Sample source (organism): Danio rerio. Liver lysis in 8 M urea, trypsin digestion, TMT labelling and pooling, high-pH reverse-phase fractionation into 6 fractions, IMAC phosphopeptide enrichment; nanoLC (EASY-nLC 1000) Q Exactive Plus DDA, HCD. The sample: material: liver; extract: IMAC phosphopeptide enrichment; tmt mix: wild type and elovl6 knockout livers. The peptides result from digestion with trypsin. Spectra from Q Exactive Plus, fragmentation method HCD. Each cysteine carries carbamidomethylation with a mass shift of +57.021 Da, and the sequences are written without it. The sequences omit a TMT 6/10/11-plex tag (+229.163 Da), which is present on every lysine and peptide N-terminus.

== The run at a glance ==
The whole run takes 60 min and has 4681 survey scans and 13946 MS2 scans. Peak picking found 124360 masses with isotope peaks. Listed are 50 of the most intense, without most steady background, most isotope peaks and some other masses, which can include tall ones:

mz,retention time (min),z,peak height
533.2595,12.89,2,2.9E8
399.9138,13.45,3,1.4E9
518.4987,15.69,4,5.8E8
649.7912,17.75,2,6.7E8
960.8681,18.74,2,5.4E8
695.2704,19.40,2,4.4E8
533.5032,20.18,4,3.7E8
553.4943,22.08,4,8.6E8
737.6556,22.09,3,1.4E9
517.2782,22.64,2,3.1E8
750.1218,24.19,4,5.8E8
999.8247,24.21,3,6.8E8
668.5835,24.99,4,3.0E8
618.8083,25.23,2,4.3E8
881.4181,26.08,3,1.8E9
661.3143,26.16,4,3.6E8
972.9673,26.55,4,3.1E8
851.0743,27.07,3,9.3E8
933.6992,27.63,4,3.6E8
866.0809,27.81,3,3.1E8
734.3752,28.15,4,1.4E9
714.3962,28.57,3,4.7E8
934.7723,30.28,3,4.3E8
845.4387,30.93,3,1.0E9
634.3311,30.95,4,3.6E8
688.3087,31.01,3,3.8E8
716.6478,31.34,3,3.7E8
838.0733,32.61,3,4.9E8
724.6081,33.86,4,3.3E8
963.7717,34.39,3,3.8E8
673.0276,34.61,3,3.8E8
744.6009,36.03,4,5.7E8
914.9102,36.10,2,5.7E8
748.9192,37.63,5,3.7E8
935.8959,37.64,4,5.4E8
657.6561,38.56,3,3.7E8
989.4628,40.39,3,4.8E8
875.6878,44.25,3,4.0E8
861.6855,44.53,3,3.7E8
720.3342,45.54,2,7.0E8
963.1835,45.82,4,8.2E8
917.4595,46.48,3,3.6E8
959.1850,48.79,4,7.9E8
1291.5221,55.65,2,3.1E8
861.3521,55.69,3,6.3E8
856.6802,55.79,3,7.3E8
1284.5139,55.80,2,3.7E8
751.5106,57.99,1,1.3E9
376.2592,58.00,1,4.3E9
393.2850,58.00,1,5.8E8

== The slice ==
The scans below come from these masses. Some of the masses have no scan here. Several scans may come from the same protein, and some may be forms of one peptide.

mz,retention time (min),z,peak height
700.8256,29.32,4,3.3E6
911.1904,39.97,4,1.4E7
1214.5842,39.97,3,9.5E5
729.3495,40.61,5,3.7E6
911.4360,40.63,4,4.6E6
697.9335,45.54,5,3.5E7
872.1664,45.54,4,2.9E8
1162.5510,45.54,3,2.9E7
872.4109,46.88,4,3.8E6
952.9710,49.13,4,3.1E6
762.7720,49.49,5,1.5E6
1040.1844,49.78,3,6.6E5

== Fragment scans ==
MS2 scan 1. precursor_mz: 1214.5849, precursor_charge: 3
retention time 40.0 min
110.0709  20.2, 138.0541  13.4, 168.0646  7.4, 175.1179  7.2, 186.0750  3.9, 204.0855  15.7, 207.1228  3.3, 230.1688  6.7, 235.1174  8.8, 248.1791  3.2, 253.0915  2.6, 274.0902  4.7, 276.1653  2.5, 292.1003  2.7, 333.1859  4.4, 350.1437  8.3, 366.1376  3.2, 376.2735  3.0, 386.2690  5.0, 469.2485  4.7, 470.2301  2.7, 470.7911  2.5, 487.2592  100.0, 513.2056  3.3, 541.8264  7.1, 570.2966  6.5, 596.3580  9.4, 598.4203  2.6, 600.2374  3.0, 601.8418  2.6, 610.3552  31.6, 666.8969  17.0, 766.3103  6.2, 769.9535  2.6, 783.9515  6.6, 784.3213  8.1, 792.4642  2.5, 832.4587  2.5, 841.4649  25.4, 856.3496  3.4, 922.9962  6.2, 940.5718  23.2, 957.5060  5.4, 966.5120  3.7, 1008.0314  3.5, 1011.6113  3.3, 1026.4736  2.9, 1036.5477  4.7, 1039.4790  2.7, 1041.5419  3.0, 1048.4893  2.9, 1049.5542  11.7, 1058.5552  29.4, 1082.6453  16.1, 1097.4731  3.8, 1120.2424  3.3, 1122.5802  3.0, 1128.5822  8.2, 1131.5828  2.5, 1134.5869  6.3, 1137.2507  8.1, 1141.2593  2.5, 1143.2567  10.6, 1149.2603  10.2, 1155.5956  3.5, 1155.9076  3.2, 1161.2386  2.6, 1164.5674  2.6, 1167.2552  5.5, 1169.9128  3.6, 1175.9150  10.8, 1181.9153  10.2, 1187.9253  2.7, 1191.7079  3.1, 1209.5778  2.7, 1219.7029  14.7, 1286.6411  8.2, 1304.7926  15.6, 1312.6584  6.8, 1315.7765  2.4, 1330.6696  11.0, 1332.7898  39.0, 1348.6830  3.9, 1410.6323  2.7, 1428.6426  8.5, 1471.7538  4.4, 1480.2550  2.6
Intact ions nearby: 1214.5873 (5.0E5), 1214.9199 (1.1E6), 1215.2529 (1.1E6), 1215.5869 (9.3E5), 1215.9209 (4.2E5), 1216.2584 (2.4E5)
Match: RVILNDAAHLPHDYSTT(+79.97)PGGTLFSTT(+79.97)PGGTR (prob. 50%); alternatively RVILNDAAHLPHDYS(+79.97)TTPGGTLFSTT(+79.97)PGGTR (prob. 35%); alternatively RVILNDAAHLPHDYST(+79.97)TPGGTLFSTT(+79.97)PGGTR (prob. 10%)
The fragments leave the site open.
Fragment ions (first sequence): {"110.07": "imm H", "175.12": "y1", "207.12": "int(PH-CO)", "230.17": "tag ion", "235.12": "int(PH)", "253.09": "int(HD)", "276.17": "y2", "333.19": "y3", "350.14": "int(PHD)", "386.27": "b1", "469.25": "y5-H2O", "470.23": "y5-NH3", "470.79": "b6^2", "487.26": "y5", "513.21": "int(PHDY)", "541.83": "b8^2", "570.30": "y6-H3PO4", "598.42": "b3", "600.24": "int(PHDYS)", "601.84": "b9-NH3^2", "610.36": "b9^2", "666.90": "b10^2", "783.95": "b12^2", "832.46": "b13-H2O^2", "841.46": "b13^2", "856.35": "y8", "923.00": "b14^2", "940.57": "b6", "957.51": "b15-H2O^2", "966.51": "b15^2", "1008.03": "b16-H2O^2", "1011.61": "b7", "1058.56": "b17-H3PO4^2", "1082.65": "b8", "1181.92": "p-H3PO4^3", "1191.71": "a9", "1219.70": "b9", "1304.79": "a10", "1330.67": "y14-H3PO4", "1332.79": "b10", "1410.63": "y14-H2O", "1428.64": "y14"}

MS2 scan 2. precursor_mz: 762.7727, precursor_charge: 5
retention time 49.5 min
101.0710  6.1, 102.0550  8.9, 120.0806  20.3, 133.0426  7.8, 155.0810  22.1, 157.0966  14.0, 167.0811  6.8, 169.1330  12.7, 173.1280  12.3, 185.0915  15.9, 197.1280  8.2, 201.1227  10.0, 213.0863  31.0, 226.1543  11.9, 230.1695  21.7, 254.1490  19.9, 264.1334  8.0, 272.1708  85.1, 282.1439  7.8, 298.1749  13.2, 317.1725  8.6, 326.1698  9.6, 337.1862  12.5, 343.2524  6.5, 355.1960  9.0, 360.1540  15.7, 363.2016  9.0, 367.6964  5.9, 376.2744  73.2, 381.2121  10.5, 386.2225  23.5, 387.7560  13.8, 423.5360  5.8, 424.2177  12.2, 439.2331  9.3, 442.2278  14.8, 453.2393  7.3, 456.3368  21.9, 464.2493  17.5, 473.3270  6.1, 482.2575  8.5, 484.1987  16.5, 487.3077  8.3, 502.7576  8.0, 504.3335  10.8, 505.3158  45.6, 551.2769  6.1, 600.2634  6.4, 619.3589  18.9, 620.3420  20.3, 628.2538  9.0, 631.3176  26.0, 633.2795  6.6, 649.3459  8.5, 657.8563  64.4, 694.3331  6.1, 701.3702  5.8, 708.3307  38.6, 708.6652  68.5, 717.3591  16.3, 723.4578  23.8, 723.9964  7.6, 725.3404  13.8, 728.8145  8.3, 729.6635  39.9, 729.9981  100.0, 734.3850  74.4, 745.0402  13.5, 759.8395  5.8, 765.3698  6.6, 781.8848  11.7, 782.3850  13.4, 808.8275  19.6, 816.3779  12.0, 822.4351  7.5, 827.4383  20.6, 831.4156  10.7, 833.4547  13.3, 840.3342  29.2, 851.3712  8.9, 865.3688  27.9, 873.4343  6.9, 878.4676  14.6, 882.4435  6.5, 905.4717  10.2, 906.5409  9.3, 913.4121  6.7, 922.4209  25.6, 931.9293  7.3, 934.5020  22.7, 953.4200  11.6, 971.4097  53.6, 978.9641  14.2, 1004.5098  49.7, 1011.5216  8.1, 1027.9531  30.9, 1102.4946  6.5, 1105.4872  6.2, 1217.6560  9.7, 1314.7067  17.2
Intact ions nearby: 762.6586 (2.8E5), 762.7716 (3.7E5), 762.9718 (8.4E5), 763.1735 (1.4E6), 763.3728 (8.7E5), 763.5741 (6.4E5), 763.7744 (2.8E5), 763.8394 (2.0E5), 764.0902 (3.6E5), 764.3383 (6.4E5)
Match: S(+79.97)SPLART(+79.97)PPCCLPDIPGVTSPPSVTVNN(+0.98)EK (prob. 80%); alternatively S(+79.97)SPLART(+79.97)PPCCLPDIPGVTSPPSVTVN(+0.98)NEK (prob. 10%)
Fragment ions (first sequence): {"102.06": "imm E", "133.04": "imm C(cam)", "230.17": "tag ion", "254.15": "int(PGV)", "264.13": "int(SPP-H2O)", "282.14": "int(SPP)", "298.17": "int(SPL)", "326.17": "int(LPD)", "355.20": "int(PGVT)", "367.70": "y4^2", "376.27": "y1", "381.21": "int(PPSV)", "386.22": "b2-H3PO4", "442.23": "int(PGVTS)", "482.26": "int(PPSVT)", "484.20": "b2", "487.31": "y2-H2O", "502.76": "b7-H3PO4^2", "505.32": "y2", "620.34": "y3", "628.25": "int(PPCCL)", "649.35": "y10-NH3^2", "657.86": "y10^2", "694.33": "b4", "701.37": "y11^2", "717.36": "y4-NH3", "728.81": "b10^2", "734.39": "y4", "759.84": "b11-H3PO4^2", "765.37": "b5", "808.83": "b11^2", "816.38": "b12-H3PO4^2", "833.45": "y5", "865.37": "b12^2", "878.47": "y15^2", "922.42": "b14-H3PO4^2", "934.50": "y6", "971.41": "b14^2", "978.96": "b15-H3PO4^2", "1004.51": "b7-H3PO4", "1027.95": "b15^2", "1102.49": "b7", "1217.66": "y9", "1314.71": "y10"}

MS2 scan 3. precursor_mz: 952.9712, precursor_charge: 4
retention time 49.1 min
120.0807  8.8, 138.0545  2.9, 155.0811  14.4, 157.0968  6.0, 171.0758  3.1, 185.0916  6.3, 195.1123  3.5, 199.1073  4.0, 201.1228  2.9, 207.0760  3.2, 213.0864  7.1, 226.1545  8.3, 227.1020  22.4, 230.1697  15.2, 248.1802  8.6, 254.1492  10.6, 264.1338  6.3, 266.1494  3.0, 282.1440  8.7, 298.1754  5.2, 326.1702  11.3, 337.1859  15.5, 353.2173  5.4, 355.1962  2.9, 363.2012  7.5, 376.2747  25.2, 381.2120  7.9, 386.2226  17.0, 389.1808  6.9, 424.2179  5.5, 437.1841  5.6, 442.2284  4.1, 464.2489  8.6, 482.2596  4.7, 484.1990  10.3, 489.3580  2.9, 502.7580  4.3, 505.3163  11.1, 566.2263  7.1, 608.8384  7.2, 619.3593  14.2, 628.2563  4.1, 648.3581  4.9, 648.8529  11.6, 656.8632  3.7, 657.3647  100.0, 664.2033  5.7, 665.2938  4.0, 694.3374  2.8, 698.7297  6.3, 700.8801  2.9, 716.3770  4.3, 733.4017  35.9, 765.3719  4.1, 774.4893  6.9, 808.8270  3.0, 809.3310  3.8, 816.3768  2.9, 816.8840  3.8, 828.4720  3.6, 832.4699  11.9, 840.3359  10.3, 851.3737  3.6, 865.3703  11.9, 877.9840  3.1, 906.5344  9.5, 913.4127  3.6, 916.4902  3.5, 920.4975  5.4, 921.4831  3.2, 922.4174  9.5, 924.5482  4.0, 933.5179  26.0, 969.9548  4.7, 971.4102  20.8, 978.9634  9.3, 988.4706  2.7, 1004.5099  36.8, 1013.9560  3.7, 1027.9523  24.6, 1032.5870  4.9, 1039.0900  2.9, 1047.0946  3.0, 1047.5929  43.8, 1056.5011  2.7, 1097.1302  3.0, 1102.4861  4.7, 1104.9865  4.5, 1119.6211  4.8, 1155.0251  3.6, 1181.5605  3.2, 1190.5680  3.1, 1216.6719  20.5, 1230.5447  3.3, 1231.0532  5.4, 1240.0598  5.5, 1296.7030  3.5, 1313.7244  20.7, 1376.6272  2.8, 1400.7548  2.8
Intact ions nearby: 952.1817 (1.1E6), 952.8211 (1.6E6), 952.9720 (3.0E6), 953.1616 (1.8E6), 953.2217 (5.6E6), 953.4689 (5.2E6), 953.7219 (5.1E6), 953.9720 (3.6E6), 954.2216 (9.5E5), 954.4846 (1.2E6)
Match: SS(+79.97)PLART(+79.97)PPCCLPDIPGVTSPPSVTVNNEK (prob. 80%); alternatively S(+79.97)SPLART(+79.97)PPCCLPDIPGVTSPPSVTVNNEK (prob. 20%)
The fragments leave the site open.
Fragment ions (first sequence): {"155.08": "int(PG)", "157.10": "int(GV)", "185.09": "int(SP)", "195.11": "int(PP)", "201.12": "int(VT)", "213.09": "int(PD)", "230.17": "tag ion", "254.15": "int(PGV)", "264.13": "int(SPP-H2O)", "282.14": "int(SPP)", "326.17": "int(LPD)", "355.20": "int(PGVT)", "376.27": "y1", "381.21": "int(PPSV)", "386.22": "b2-H3PO4", "442.23": "int(PGVTS)", "482.26": "int(PPSVT)", "484.20": "b2", "502.76": "b7-H3PO4^2", "505.32": "y2", "608.84": "y9^2", "619.36": "y3", "628.26": "int(PPCCL)", "648.36": "y10-H2O^2", "648.85": "y10-NH3^2", "657.36": "y10^2", "694.34": "b4", "700.88": "y11^2", "716.38": "y4-NH3", "733.40": "y4", "765.37": "b5", "808.83": "b11^2", "809.33": "b11^2 iso1", "816.38": "b12-H3PO4^2", "816.88": "b12-H3PO4^2 iso1", "832.47": "y5", "865.37": "b12^2", "916.49": "y6-NH3", "922.42": "b14-H3PO4^2", "933.52": "y6", "971.41": "b14^2", "978.96": "b15-H3PO4^2", "1004.51": "b7-H3PO4", "1027.95": "b15^2", "1032.59": "y7", "1102.49": "b7", "1104.99": "b17^2", "1119.62": "y8", "1216.67": "y9", "1240.06": "b20-NH3^2", "1296.70": "y10-NH3", "1313.72": "y10", "1400.75": "y11"}

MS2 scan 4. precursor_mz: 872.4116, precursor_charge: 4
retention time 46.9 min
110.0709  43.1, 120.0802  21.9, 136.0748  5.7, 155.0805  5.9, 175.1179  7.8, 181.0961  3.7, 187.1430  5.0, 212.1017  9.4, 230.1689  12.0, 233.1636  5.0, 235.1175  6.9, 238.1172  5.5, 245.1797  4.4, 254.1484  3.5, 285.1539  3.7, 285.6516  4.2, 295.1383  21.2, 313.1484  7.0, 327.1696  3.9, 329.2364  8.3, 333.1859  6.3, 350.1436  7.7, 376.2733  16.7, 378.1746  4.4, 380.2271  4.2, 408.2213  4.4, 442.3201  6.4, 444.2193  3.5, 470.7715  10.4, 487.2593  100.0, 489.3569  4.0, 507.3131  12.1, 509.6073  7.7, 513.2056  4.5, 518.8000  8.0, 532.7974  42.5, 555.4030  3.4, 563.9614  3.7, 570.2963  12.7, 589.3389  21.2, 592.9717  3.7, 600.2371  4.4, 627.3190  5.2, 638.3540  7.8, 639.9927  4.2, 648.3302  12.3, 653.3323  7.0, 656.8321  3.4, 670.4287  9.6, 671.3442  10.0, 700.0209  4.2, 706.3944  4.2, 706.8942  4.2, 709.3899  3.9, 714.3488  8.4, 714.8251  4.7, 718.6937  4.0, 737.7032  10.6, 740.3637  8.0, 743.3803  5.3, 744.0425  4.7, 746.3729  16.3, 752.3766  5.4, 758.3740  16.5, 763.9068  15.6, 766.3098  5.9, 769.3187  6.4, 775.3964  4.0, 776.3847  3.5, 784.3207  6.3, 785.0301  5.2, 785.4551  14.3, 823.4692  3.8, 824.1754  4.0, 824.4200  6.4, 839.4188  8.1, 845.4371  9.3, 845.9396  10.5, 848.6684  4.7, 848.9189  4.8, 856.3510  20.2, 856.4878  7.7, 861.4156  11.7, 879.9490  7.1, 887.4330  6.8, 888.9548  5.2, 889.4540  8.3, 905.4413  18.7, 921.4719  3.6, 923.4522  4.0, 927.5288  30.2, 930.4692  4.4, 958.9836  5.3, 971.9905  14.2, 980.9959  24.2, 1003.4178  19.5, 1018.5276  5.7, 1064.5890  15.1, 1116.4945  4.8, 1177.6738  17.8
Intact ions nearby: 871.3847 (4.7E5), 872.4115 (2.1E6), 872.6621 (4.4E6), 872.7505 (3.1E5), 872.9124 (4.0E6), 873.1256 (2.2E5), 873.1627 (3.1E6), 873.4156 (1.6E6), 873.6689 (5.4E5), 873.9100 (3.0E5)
Match: VILN(+0.98)DAAHLPHDY(+79.97)STTPGGTLFST(+79.97)TPGGTR (prob. 90%)
Fragment ions: {"110.07": "imm H", "120.08": "imm F", "136.07": "imm Y", "155.08": "int(PG)", "175.12": "y1", "212.10": "int(PGG)", "230.17": "tag ion", "235.12": "int(PH)", "285.65": "y6-H2O^2", "313.15": "int(TPGG)", "329.24": "b1", "333.19": "y3", "350.14": "int(PHD)", "442.32": "b2", "487.26": "y5", "509.61": "b12^3", "532.80": "b8^2", "555.40": "b3", "570.30": "y6-H2O", "589.34": "b9^2", "670.43": "b4", "671.34": "y7-H3PO4", "706.39": "b11^2", "706.89": "b11^2 iso1", "714.83": "y14^2", "758.37": "y8-H3PO4", "763.91": "b12^2", "769.32": "y7", "785.46": "b5", "856.35": "y8", "856.49": "b6", "905.44": "y9-H3PO4", "927.53": "b7", "1003.42": "y9", "1018.53": "y10-H3PO4", "1064.59": "b8", "1116.49": "y10", "1177.67": "b9"}

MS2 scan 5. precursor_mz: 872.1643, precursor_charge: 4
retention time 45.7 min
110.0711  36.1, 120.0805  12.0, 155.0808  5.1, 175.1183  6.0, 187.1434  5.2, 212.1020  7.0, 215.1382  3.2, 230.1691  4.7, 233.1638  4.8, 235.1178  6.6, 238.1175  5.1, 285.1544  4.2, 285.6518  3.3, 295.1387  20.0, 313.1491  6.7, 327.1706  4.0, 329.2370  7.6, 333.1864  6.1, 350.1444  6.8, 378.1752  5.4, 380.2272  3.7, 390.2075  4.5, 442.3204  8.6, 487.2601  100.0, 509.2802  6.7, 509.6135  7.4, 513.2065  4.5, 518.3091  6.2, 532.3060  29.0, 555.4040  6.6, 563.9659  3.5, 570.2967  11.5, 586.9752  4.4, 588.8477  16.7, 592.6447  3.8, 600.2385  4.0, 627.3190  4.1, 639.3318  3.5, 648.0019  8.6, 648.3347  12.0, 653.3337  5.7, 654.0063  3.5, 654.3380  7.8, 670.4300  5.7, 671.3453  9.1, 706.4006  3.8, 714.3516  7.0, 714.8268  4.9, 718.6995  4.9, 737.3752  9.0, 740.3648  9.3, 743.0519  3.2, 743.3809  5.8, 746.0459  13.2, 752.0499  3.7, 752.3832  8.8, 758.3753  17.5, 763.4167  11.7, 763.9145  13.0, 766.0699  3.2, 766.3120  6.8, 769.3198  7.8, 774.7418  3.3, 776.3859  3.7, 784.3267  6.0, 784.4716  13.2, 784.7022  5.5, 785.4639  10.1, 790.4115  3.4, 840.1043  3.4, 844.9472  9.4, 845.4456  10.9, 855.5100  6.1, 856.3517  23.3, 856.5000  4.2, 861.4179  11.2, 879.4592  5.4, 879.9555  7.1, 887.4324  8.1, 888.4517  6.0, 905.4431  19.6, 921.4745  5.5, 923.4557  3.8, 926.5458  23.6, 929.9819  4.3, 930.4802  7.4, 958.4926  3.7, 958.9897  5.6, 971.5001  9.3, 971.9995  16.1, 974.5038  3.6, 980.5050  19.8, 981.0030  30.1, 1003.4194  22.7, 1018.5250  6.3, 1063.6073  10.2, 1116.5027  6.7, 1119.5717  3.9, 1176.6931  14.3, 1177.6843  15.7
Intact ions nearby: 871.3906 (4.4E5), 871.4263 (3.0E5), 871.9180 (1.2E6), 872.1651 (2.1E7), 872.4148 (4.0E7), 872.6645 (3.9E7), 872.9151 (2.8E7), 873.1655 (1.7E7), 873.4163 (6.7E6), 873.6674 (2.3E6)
Against scan 4, this peptide measures about 0.99 Da lighter. The peaks in common include that scan's y1, y3, y5, y7, y8, y9, y10 and y14^2. Moved by the same mass, divided by the ion's charge: scan 4's b5 to 784.47, b6 to 855.51, b7 to 926.55, b8 to 1063.61, b8^2 to 532.31.
Match: VILNDAAHLPHDYS(+79.97)TTPGGTLFSTT(+79.97)PGGTR (prob. 70%); alternatively VILNDAAHLPHDYSTT(+79.97)PGGTLFSTT(+79.97)PGGTR (prob. 15%); alternatively VILNDAAHLPHDYST(+79.97)TPGGTLFSTT(+79.97)PGGTR (prob. 10%)
The fragments leave the site open.
Fragment ions (first sequence): {"110.07": "imm H", "120.08": "imm F", "155.08": "int(PG)", "175.12": "y1", "187.14": "int(TL-CO)", "212.10": "int(PGG)", "215.14": "int(TL)", "230.17": "tag ion", "235.12": "int(PH)", "285.65": "y6-H3PO4^2", "313.15": "int(TPGG)", "329.24": "b1", "333.19": "y3", "350.14": "int(PHD)", "390.21": "y4", "442.32": "b2", "487.26": "y5", "509.28": "b12^3", "509.61": "b12^3 iso1", "513.21": "int(PHDY)", "532.31": "b8^2", "555.40": "b3", "570.30": "y6-H3PO4", "588.85": "b9^2", "671.35": "y7-H3PO4", "714.83": "y14^2", "758.38": "y8-H3PO4", "763.42": "b12^2", "763.91": "b12^2 iso1", "769.32": "y7", "784.47": "b5", "844.95": "b13^2", "845.45": "b13^2 iso1", "855.51": "b6", "856.35": "y8", "879.46": "b14-H3PO4^2", "879.96": "b14-H3PO4^2 iso1", "905.44": "y9-H3PO4", "926.55": "b7", "929.98": "b15-H3PO4^2", "930.48": "b15-H3PO4^2 iso1", "980.51": "b16-H3PO4^2", "981.00": "b16-H3PO4^2 iso1", "1003.42": "y9", "1018.53": "y10-H3PO4", "1063.61": "b8", "1116.50": "y10", "1119.57": "y11-H3PO4", "1176.69": "b9"}

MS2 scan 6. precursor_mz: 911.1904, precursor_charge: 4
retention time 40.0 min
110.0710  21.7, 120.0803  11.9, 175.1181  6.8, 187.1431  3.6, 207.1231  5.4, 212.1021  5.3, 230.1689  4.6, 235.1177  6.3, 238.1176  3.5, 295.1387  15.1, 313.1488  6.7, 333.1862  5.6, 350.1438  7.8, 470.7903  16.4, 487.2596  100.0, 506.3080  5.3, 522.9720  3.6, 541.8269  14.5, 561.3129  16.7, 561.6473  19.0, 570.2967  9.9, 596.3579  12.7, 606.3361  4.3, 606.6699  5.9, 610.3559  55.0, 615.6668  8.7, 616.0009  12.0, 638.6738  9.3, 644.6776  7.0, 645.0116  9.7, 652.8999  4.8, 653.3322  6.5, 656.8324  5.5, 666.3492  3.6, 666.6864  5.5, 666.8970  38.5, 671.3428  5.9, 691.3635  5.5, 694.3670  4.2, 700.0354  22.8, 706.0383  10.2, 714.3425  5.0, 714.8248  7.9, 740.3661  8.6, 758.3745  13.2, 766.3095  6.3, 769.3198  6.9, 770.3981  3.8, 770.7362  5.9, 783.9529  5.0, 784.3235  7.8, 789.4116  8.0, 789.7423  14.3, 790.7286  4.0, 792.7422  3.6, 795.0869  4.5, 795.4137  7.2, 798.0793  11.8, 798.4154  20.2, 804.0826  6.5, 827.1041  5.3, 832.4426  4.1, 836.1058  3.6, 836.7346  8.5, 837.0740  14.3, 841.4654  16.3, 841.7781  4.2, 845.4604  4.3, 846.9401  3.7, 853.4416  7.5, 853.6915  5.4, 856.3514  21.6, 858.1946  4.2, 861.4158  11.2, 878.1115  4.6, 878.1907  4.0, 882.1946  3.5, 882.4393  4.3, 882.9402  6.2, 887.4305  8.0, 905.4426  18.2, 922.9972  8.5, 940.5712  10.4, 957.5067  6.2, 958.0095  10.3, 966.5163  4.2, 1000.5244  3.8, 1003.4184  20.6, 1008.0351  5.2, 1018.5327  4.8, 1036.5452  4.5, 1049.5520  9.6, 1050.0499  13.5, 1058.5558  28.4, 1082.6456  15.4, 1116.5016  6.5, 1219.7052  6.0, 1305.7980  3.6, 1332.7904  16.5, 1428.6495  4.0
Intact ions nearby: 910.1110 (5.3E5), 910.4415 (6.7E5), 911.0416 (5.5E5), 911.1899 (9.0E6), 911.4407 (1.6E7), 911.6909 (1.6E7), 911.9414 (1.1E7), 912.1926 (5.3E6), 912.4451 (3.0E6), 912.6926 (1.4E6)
Match: RVILNDAAHLPHDYS(+79.97)TTPGGTLFSTT(+79.97)PGGTR (prob. 45%); alternatively RVILNDAAHLPHDYSTT(+79.97)PGGTLFSTT(+79.97)PGGTR (prob. 35%); alternatively RVILNDAAHLPHDYST(+79.97)TPGGTLFSTT(+79.97)PGGTR (prob. 15%)
The fragments leave the site open.
Fragment ions (first sequence): {"110.07": "imm H", "120.08": "imm F", "175.12": "y1", "207.12": "int(PH-CO)", "212.10": "int(PGG)", "230.17": "tag ion", "235.12": "int(PH)", "313.15": "int(TPGG)", "333.19": "y3", "350.14": "int(PHD)", "470.79": "b6^2", "487.26": "y5", "506.31": "b7^2", "522.97": "b12^3", "541.83": "b8^2", "561.31": "b13^3", "561.65": "b13^3 iso1", "570.30": "y6-H3PO4", "610.36": "b9^2", "615.67": "b14^3", "616.00": "b14^3 iso1", "666.90": "b10^2", "714.82": "y14^2", "758.37": "y8-H3PO4", "769.32": "y7", "783.95": "b12^2", "841.47": "b13^2", "856.35": "y8", "905.44": "y9-H3PO4", "923.00": "b14^2", "940.57": "b6", "957.51": "b15-H3PO4^2", "958.01": "b15-H3PO4^2 iso1", "1003.42": "y9", "1008.04": "b16-H3PO4^2", "1018.53": "y10-H3PO4", "1058.56": "b17-H3PO4^2", "1082.65": "b8", "1116.50": "y10", "1219.71": "b9", "1332.79": "b10", "1428.65": "y14"}

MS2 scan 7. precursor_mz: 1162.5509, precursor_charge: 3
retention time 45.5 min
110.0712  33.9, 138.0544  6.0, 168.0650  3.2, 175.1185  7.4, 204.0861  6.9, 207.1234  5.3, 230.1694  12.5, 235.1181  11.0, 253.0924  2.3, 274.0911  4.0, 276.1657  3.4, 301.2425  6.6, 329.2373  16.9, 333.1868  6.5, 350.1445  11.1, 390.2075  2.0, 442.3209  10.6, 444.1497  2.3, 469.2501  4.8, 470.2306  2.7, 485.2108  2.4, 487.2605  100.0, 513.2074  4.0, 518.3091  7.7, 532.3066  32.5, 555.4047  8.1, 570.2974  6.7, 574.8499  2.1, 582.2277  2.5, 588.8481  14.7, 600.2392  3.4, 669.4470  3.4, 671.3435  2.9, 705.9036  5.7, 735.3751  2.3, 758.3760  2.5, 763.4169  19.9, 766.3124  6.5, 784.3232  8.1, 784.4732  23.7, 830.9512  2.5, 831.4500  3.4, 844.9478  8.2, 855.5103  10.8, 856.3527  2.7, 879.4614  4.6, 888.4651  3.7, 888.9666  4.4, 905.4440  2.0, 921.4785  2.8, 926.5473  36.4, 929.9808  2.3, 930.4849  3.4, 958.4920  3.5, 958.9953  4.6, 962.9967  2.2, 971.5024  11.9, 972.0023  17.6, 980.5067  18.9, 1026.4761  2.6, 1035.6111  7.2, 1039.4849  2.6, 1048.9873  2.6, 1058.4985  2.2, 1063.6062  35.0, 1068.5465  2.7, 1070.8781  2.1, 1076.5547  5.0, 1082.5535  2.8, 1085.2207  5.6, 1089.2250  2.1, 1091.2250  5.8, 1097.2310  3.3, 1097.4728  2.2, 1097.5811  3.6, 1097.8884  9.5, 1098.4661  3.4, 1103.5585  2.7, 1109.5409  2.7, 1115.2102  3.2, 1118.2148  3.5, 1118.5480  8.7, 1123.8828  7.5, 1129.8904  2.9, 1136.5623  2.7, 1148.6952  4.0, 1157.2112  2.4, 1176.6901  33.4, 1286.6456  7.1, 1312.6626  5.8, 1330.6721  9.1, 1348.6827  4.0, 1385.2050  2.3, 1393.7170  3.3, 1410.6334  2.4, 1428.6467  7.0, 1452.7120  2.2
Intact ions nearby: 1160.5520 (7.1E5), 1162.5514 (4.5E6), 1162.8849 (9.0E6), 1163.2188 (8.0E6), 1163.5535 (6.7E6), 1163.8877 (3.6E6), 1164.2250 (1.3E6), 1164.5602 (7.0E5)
Compared with scan 4, the neutral mass is about 0.99 Da lighter. Shared peaks include that scan's b1, b2, b3, y1, y3, y5 and y8. Shifted by that mass: that scan's b4 to 669.45, b5 to 784.47, b6 to 855.51, b7 to 926.55, b8 to 1063.61.
Match: VILNDAAHLPHDYSTT(+79.97)PGGTLFSTT(+79.97)PGGTR (prob. 50%); alternatively VILNDAAHLPHDYS(+79.97)TTPGGTLFSTT(+79.97)PGGTR (prob. 35%); alternatively VILNDAAHLPHDYST(+79.97)TPGGTLFSTT(+79.97)PGGTR (prob. 10%)
The fragments leave the site open.
Fragment ions (first sequence): {"110.07": "imm H", "175.12": "y1", "207.12": "int(PH-CO)", "230.17": "tag ion", "235.12": "int(PH)", "253.09": "int(HD)", "276.17": "y2", "301.24": "a1", "329.24": "b1", "333.19": "y3", "350.14": "int(PHD)", "390.21": "y4", "442.32": "b2", "469.25": "y5-H2O", "470.23": "y5-NH3", "487.26": "y5", "513.21": "int(PHDY)", "532.31": "b8^2", "555.40": "b3", "570.30": "y6-H3PO4", "588.85": "b9^2", "600.24": "int(PHDYS)", "669.45": "b4", "671.34": "y7-H3PO4", "705.90": "b11^2", "758.38": "y8-H3PO4", "763.42": "b12^2", "784.47": "b5", "844.95": "b13^2", "855.51": "b6", "856.35": "y8", "879.46": "b14-H2O^2", "888.47": "b14^2", "888.97": "b14^2 iso1", "905.44": "y9-H3PO4", "926.55": "b7", "929.98": "b15-H2O^2", "930.48": "b15-H2O^2 iso1", "980.51": "b16-H3PO4^2", "1035.61": "a8", "1063.61": "b8", "1129.89": "p-H3PO4^3", "1148.70": "a9", "1176.69": "b9", "1330.67": "y14-H3PO4", "1410.63": "y14-H2O", "1428.65": "y14"}

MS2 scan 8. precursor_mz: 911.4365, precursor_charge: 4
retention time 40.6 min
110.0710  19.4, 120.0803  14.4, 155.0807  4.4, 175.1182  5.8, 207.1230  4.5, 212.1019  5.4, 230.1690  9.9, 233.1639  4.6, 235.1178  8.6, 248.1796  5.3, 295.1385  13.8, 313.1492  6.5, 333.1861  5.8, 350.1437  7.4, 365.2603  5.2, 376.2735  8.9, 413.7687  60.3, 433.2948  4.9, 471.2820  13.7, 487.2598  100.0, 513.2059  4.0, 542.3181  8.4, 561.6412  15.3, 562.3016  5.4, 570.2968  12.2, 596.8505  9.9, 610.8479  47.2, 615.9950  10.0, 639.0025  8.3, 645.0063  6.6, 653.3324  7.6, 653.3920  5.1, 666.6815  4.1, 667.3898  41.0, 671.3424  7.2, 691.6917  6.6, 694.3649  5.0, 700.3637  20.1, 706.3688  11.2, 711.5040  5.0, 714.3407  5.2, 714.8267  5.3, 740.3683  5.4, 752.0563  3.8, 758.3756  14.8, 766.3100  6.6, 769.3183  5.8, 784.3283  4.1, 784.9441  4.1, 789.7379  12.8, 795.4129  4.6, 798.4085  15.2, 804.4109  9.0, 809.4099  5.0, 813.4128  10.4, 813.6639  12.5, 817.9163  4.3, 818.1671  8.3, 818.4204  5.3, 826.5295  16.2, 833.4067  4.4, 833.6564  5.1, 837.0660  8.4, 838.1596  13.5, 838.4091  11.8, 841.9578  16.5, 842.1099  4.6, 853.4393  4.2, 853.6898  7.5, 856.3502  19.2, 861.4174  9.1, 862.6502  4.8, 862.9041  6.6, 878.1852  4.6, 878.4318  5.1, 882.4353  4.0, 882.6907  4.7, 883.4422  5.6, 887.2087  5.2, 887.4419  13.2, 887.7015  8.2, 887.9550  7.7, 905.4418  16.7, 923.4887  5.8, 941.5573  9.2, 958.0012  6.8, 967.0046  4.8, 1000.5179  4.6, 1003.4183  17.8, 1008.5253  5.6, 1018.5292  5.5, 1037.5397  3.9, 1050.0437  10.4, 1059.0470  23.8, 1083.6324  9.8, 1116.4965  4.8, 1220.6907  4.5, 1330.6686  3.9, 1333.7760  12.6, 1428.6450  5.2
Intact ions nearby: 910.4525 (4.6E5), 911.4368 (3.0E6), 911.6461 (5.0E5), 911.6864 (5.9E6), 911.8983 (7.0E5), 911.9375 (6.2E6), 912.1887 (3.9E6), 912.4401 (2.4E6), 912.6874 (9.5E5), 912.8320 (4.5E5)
Against scan 4, the neutral mass is about 156.10 Da heavier. Recurring here: scan 4's y1, y3, y5, y7, y8, y9, y10 and y14^2. Shifted by that mass: that scan's b3 to 711.50 (b4 here), b4 to 826.53 (b5 here), b5 to 941.56 (b6 here), b7 to 1083.63 (b8 here), b8 to 1220.69 (b9 here).
Match: RVILN(+0.98)DAAHLPHDY(+79.97)STTPGGTLFST(+79.97)TPGGTR (prob. 90%)
Fragment ions: {"110.07": "imm H", "120.08": "imm F", "155.08": "int(PG)", "175.12": "y1", "207.12": "int(PH-CO)", "212.10": "int(PGG)", "230.17": "tag ion", "235.12": "int(PH)", "313.15": "int(TPGG)", "333.19": "y3", "350.14": "int(PHD)", "413.77": "b5^2", "471.28": "b6^2", "487.26": "y5", "542.32": "b8^2", "561.64": "b13^3", "570.30": "y6-H2O", "610.85": "b9^2", "667.39": "b10^2", "671.34": "y7-H3PO4", "711.50": "b4", "714.83": "y14^2", "758.38": "y8-H3PO4", "769.32": "y7", "826.53": "b5", "841.96": "b13^2", "856.35": "y8", "905.44": "y9-H3PO4", "941.56": "b6", "1003.42": "y9", "1018.53": "y10-H3PO4", "1083.63": "b8", "1116.50": "y10", "1220.69": "b9", "1330.67": "y14-H3PO4", "1333.78": "b10", "1428.65": "y14"}

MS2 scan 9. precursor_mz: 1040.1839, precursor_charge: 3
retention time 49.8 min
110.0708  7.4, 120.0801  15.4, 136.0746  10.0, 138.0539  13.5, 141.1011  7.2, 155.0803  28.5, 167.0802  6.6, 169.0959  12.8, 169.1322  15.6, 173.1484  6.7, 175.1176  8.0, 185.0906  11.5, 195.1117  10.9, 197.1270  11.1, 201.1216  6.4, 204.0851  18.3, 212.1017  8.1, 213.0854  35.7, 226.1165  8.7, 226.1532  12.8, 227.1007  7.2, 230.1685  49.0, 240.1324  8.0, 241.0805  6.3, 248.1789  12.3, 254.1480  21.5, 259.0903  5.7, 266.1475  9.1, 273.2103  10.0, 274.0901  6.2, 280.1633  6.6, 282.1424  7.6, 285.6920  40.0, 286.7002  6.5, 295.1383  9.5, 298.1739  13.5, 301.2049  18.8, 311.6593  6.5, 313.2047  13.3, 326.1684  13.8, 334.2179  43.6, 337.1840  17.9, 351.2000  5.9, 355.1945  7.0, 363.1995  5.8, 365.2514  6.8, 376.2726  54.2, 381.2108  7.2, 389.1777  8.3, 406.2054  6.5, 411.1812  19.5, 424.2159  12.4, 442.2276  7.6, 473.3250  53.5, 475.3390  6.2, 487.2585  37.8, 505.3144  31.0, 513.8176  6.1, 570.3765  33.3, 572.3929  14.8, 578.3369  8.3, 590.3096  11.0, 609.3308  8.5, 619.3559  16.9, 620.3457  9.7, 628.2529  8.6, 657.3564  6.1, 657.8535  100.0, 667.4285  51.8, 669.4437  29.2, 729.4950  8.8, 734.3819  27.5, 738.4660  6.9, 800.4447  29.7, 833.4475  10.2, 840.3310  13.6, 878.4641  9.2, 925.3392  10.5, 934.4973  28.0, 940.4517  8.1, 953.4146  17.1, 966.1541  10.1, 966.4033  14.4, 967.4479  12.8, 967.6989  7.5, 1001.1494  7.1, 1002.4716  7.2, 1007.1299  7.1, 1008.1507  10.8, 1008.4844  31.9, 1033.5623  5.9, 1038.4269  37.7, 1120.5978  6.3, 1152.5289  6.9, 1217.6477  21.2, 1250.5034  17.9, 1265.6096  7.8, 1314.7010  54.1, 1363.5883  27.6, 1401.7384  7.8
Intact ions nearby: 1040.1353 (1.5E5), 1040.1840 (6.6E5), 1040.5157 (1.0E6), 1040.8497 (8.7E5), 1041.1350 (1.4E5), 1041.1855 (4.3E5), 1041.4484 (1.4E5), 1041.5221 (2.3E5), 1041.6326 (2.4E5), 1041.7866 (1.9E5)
Match: T(+79.97)PPCCLPDIPGVTSPPSVTVN(+0.98)NEK (prob. 80%); alternatively T(+79.97)PPCCLPDIPGVTSPPSVTVNN(+0.98)EK (prob. 10%)
Fragment ions (first sequence): {"230.17": "tag ion", "254.15": "int(PGV)", "282.14": "int(SPP)", "326.17": "int(LPD)", "355.19": "int(PGVT)", "376.27": "y1", "381.21": "int(PPSV)", "411.18": "b1", "442.23": "int(PGVTS)", "505.31": "y2", "609.33": "y9^2", "619.36": "y3", "628.25": "int(PPCCL)", "657.85": "y10^2", "734.38": "y4", "833.45": "y5", "878.46": "y15^2", "925.34": "b5", "934.50": "y6", "940.45": "b6-H3PO4", "1033.56": "y7", "1038.43": "b6", "1120.60": "y8", "1152.53": "b8-H3PO4", "1217.65": "y9", "1250.50": "b8", "1265.61": "b9-H3PO4", "1314.70": "y10", "1363.59": "b9", "1401.74": "y11"}

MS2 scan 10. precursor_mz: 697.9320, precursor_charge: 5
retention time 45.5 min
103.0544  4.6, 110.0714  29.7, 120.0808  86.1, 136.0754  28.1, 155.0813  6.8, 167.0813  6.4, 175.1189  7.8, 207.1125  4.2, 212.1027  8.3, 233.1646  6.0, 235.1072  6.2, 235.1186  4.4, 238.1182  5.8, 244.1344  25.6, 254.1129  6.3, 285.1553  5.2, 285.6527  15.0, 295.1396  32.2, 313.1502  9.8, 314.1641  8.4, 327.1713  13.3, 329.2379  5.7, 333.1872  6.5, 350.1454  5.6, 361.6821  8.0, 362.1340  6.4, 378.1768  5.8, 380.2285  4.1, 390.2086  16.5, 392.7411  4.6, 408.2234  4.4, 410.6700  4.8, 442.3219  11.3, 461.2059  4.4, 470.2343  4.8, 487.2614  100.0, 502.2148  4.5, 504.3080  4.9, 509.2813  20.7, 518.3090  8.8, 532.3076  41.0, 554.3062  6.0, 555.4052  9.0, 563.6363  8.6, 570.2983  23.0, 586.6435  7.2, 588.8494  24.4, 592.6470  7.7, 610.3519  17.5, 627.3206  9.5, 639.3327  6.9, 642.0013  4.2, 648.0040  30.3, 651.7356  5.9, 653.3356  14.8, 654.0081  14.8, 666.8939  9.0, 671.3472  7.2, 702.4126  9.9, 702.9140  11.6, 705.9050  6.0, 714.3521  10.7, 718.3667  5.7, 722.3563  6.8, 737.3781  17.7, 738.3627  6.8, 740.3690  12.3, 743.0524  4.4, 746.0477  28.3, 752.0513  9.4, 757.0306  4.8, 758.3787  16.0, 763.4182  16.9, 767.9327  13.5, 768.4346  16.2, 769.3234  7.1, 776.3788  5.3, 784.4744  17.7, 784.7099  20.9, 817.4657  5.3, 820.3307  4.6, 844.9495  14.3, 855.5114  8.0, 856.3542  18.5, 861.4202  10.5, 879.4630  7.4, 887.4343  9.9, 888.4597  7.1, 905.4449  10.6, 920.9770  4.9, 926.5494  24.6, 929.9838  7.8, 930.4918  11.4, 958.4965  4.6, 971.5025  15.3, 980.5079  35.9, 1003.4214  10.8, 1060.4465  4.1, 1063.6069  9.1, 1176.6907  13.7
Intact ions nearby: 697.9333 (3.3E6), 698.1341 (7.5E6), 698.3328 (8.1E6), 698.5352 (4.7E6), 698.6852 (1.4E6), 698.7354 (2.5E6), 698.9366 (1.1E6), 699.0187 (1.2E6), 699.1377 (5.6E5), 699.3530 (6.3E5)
Match: VILNDAAHLPHDYS(+79.97)TTPGGTLFSTT(+79.97)PGGTR (prob. 45%); alternatively VILNDAAHLPHDYSTT(+79.97)PGGTLFSTT(+79.97)PGGTR (prob. 30%); alternatively VILNDAAHLPHDYST(+79.97)TPGGTLFSTT(+79.97)PGGTR (prob. 20%)
The fragments leave the site open.
Fragment ions (first sequence): {"110.07": "imm H", "120.08": "imm F", "136.08": "imm Y", "155.08": "int(PG)", "175.12": "y1", "207.11": "int(FS-CO)", "212.10": "int(PGG)", "235.11": "int(FS)", "235.12": "int(PH)", "244.13": "y5^2", "285.65": "y6-H3PO4^2", "313.15": "int(TPGG)", "329.24": "b1", "333.19": "y3", "350.15": "int(PHD)", "390.21": "y4", "442.32": "b2", "470.23": "y5-NH3", "487.26": "y5", "502.21": "y9^2", "509.28": "b12^3", "532.31": "b8^2", "555.41": "b3", "563.64": "b13^3", "570.30": "y6-H3PO4", "588.85": "b9^2", "671.35": "y7-H3PO4", "705.91": "b11^2", "757.03": "b19^3", "758.38": "y8-H3PO4", "763.42": "b12^2", "769.32": "y7", "784.47": "b5", "844.95": "b13^2", "855.51": "b6", "856.35": "y8", "879.46": "b14-H3PO4^2", "905.44": "y9-H3PO4", "926.55": "b7", "929.98": "b15-H3PO4^2", "930.49": "b15-H3PO4^2 iso1", "980.51": "b16-H3PO4^2", "1003.42": "y9", "1063.61": "b8", "1176.69": "b9"}

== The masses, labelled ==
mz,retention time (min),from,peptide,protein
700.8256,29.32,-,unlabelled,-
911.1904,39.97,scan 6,RVILNDAAHLPHDYS(+79.97)TTPGGTLFSTT(+79.97)PGGTR (site uncertain),eif4ebp1
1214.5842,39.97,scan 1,RVILNDAAHLPHDYSTT(+79.97)PGGTLFSTT(+79.97)PGGTR (site uncertain),eif4ebp1
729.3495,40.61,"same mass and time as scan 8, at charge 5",RVILN(+0.98)DAAHLPHDY(+79.97)STTPGGTLFST(+79.97)TPGGTR,eif4ebp1
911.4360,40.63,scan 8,RVILN(+0.98)DAAHLPHDY(+79.97)STTPGGTLFST(+79.97)TPGGTR,eif4ebp1
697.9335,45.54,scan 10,VILNDAAHLPHDYS(+79.97)TTPGGTLFSTT(+79.97)PGGTR (site uncertain),eif4ebp1
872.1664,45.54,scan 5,VILNDAAHLPHDYS(+79.97)TTPGGTLFSTT(+79.97)PGGTR (site uncertain),eif4ebp1
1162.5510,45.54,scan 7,VILNDAAHLPHDYSTT(+79.97)PGGTLFSTT(+79.97)PGGTR (site uncertain),eif4ebp1
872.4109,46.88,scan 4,VILN(+0.98)DAAHLPHDY(+79.97)STTPGGTLFST(+79.97)TPGGTR,eif4ebp1
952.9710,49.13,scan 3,SS(+79.97)PLART(+79.97)PPCCLPDIPGVTSPPSVTVNNEK (site uncertain),eif4ebp1
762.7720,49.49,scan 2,S(+79.97)SPLART(+79.97)PPCCLPDIPGVTSPPSVTVNN(+0.98)EK (uncertain),eif4ebp1
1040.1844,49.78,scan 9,T(+79.97)PPCCLPDIPGVTSPPSVTVN(+0.98)NEK (uncertain),eif4ebp1

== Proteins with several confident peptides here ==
- Scans 1, 2, 3, 4, 5, 6, 7, 8, 9 and 10: 4 peptides of Eukaryotic translation initiation factor 4E-binding protein 1 (eif4ebp1, Q6PFS8). These scans cover residues 18-48 and 61-90 of its 120 residues.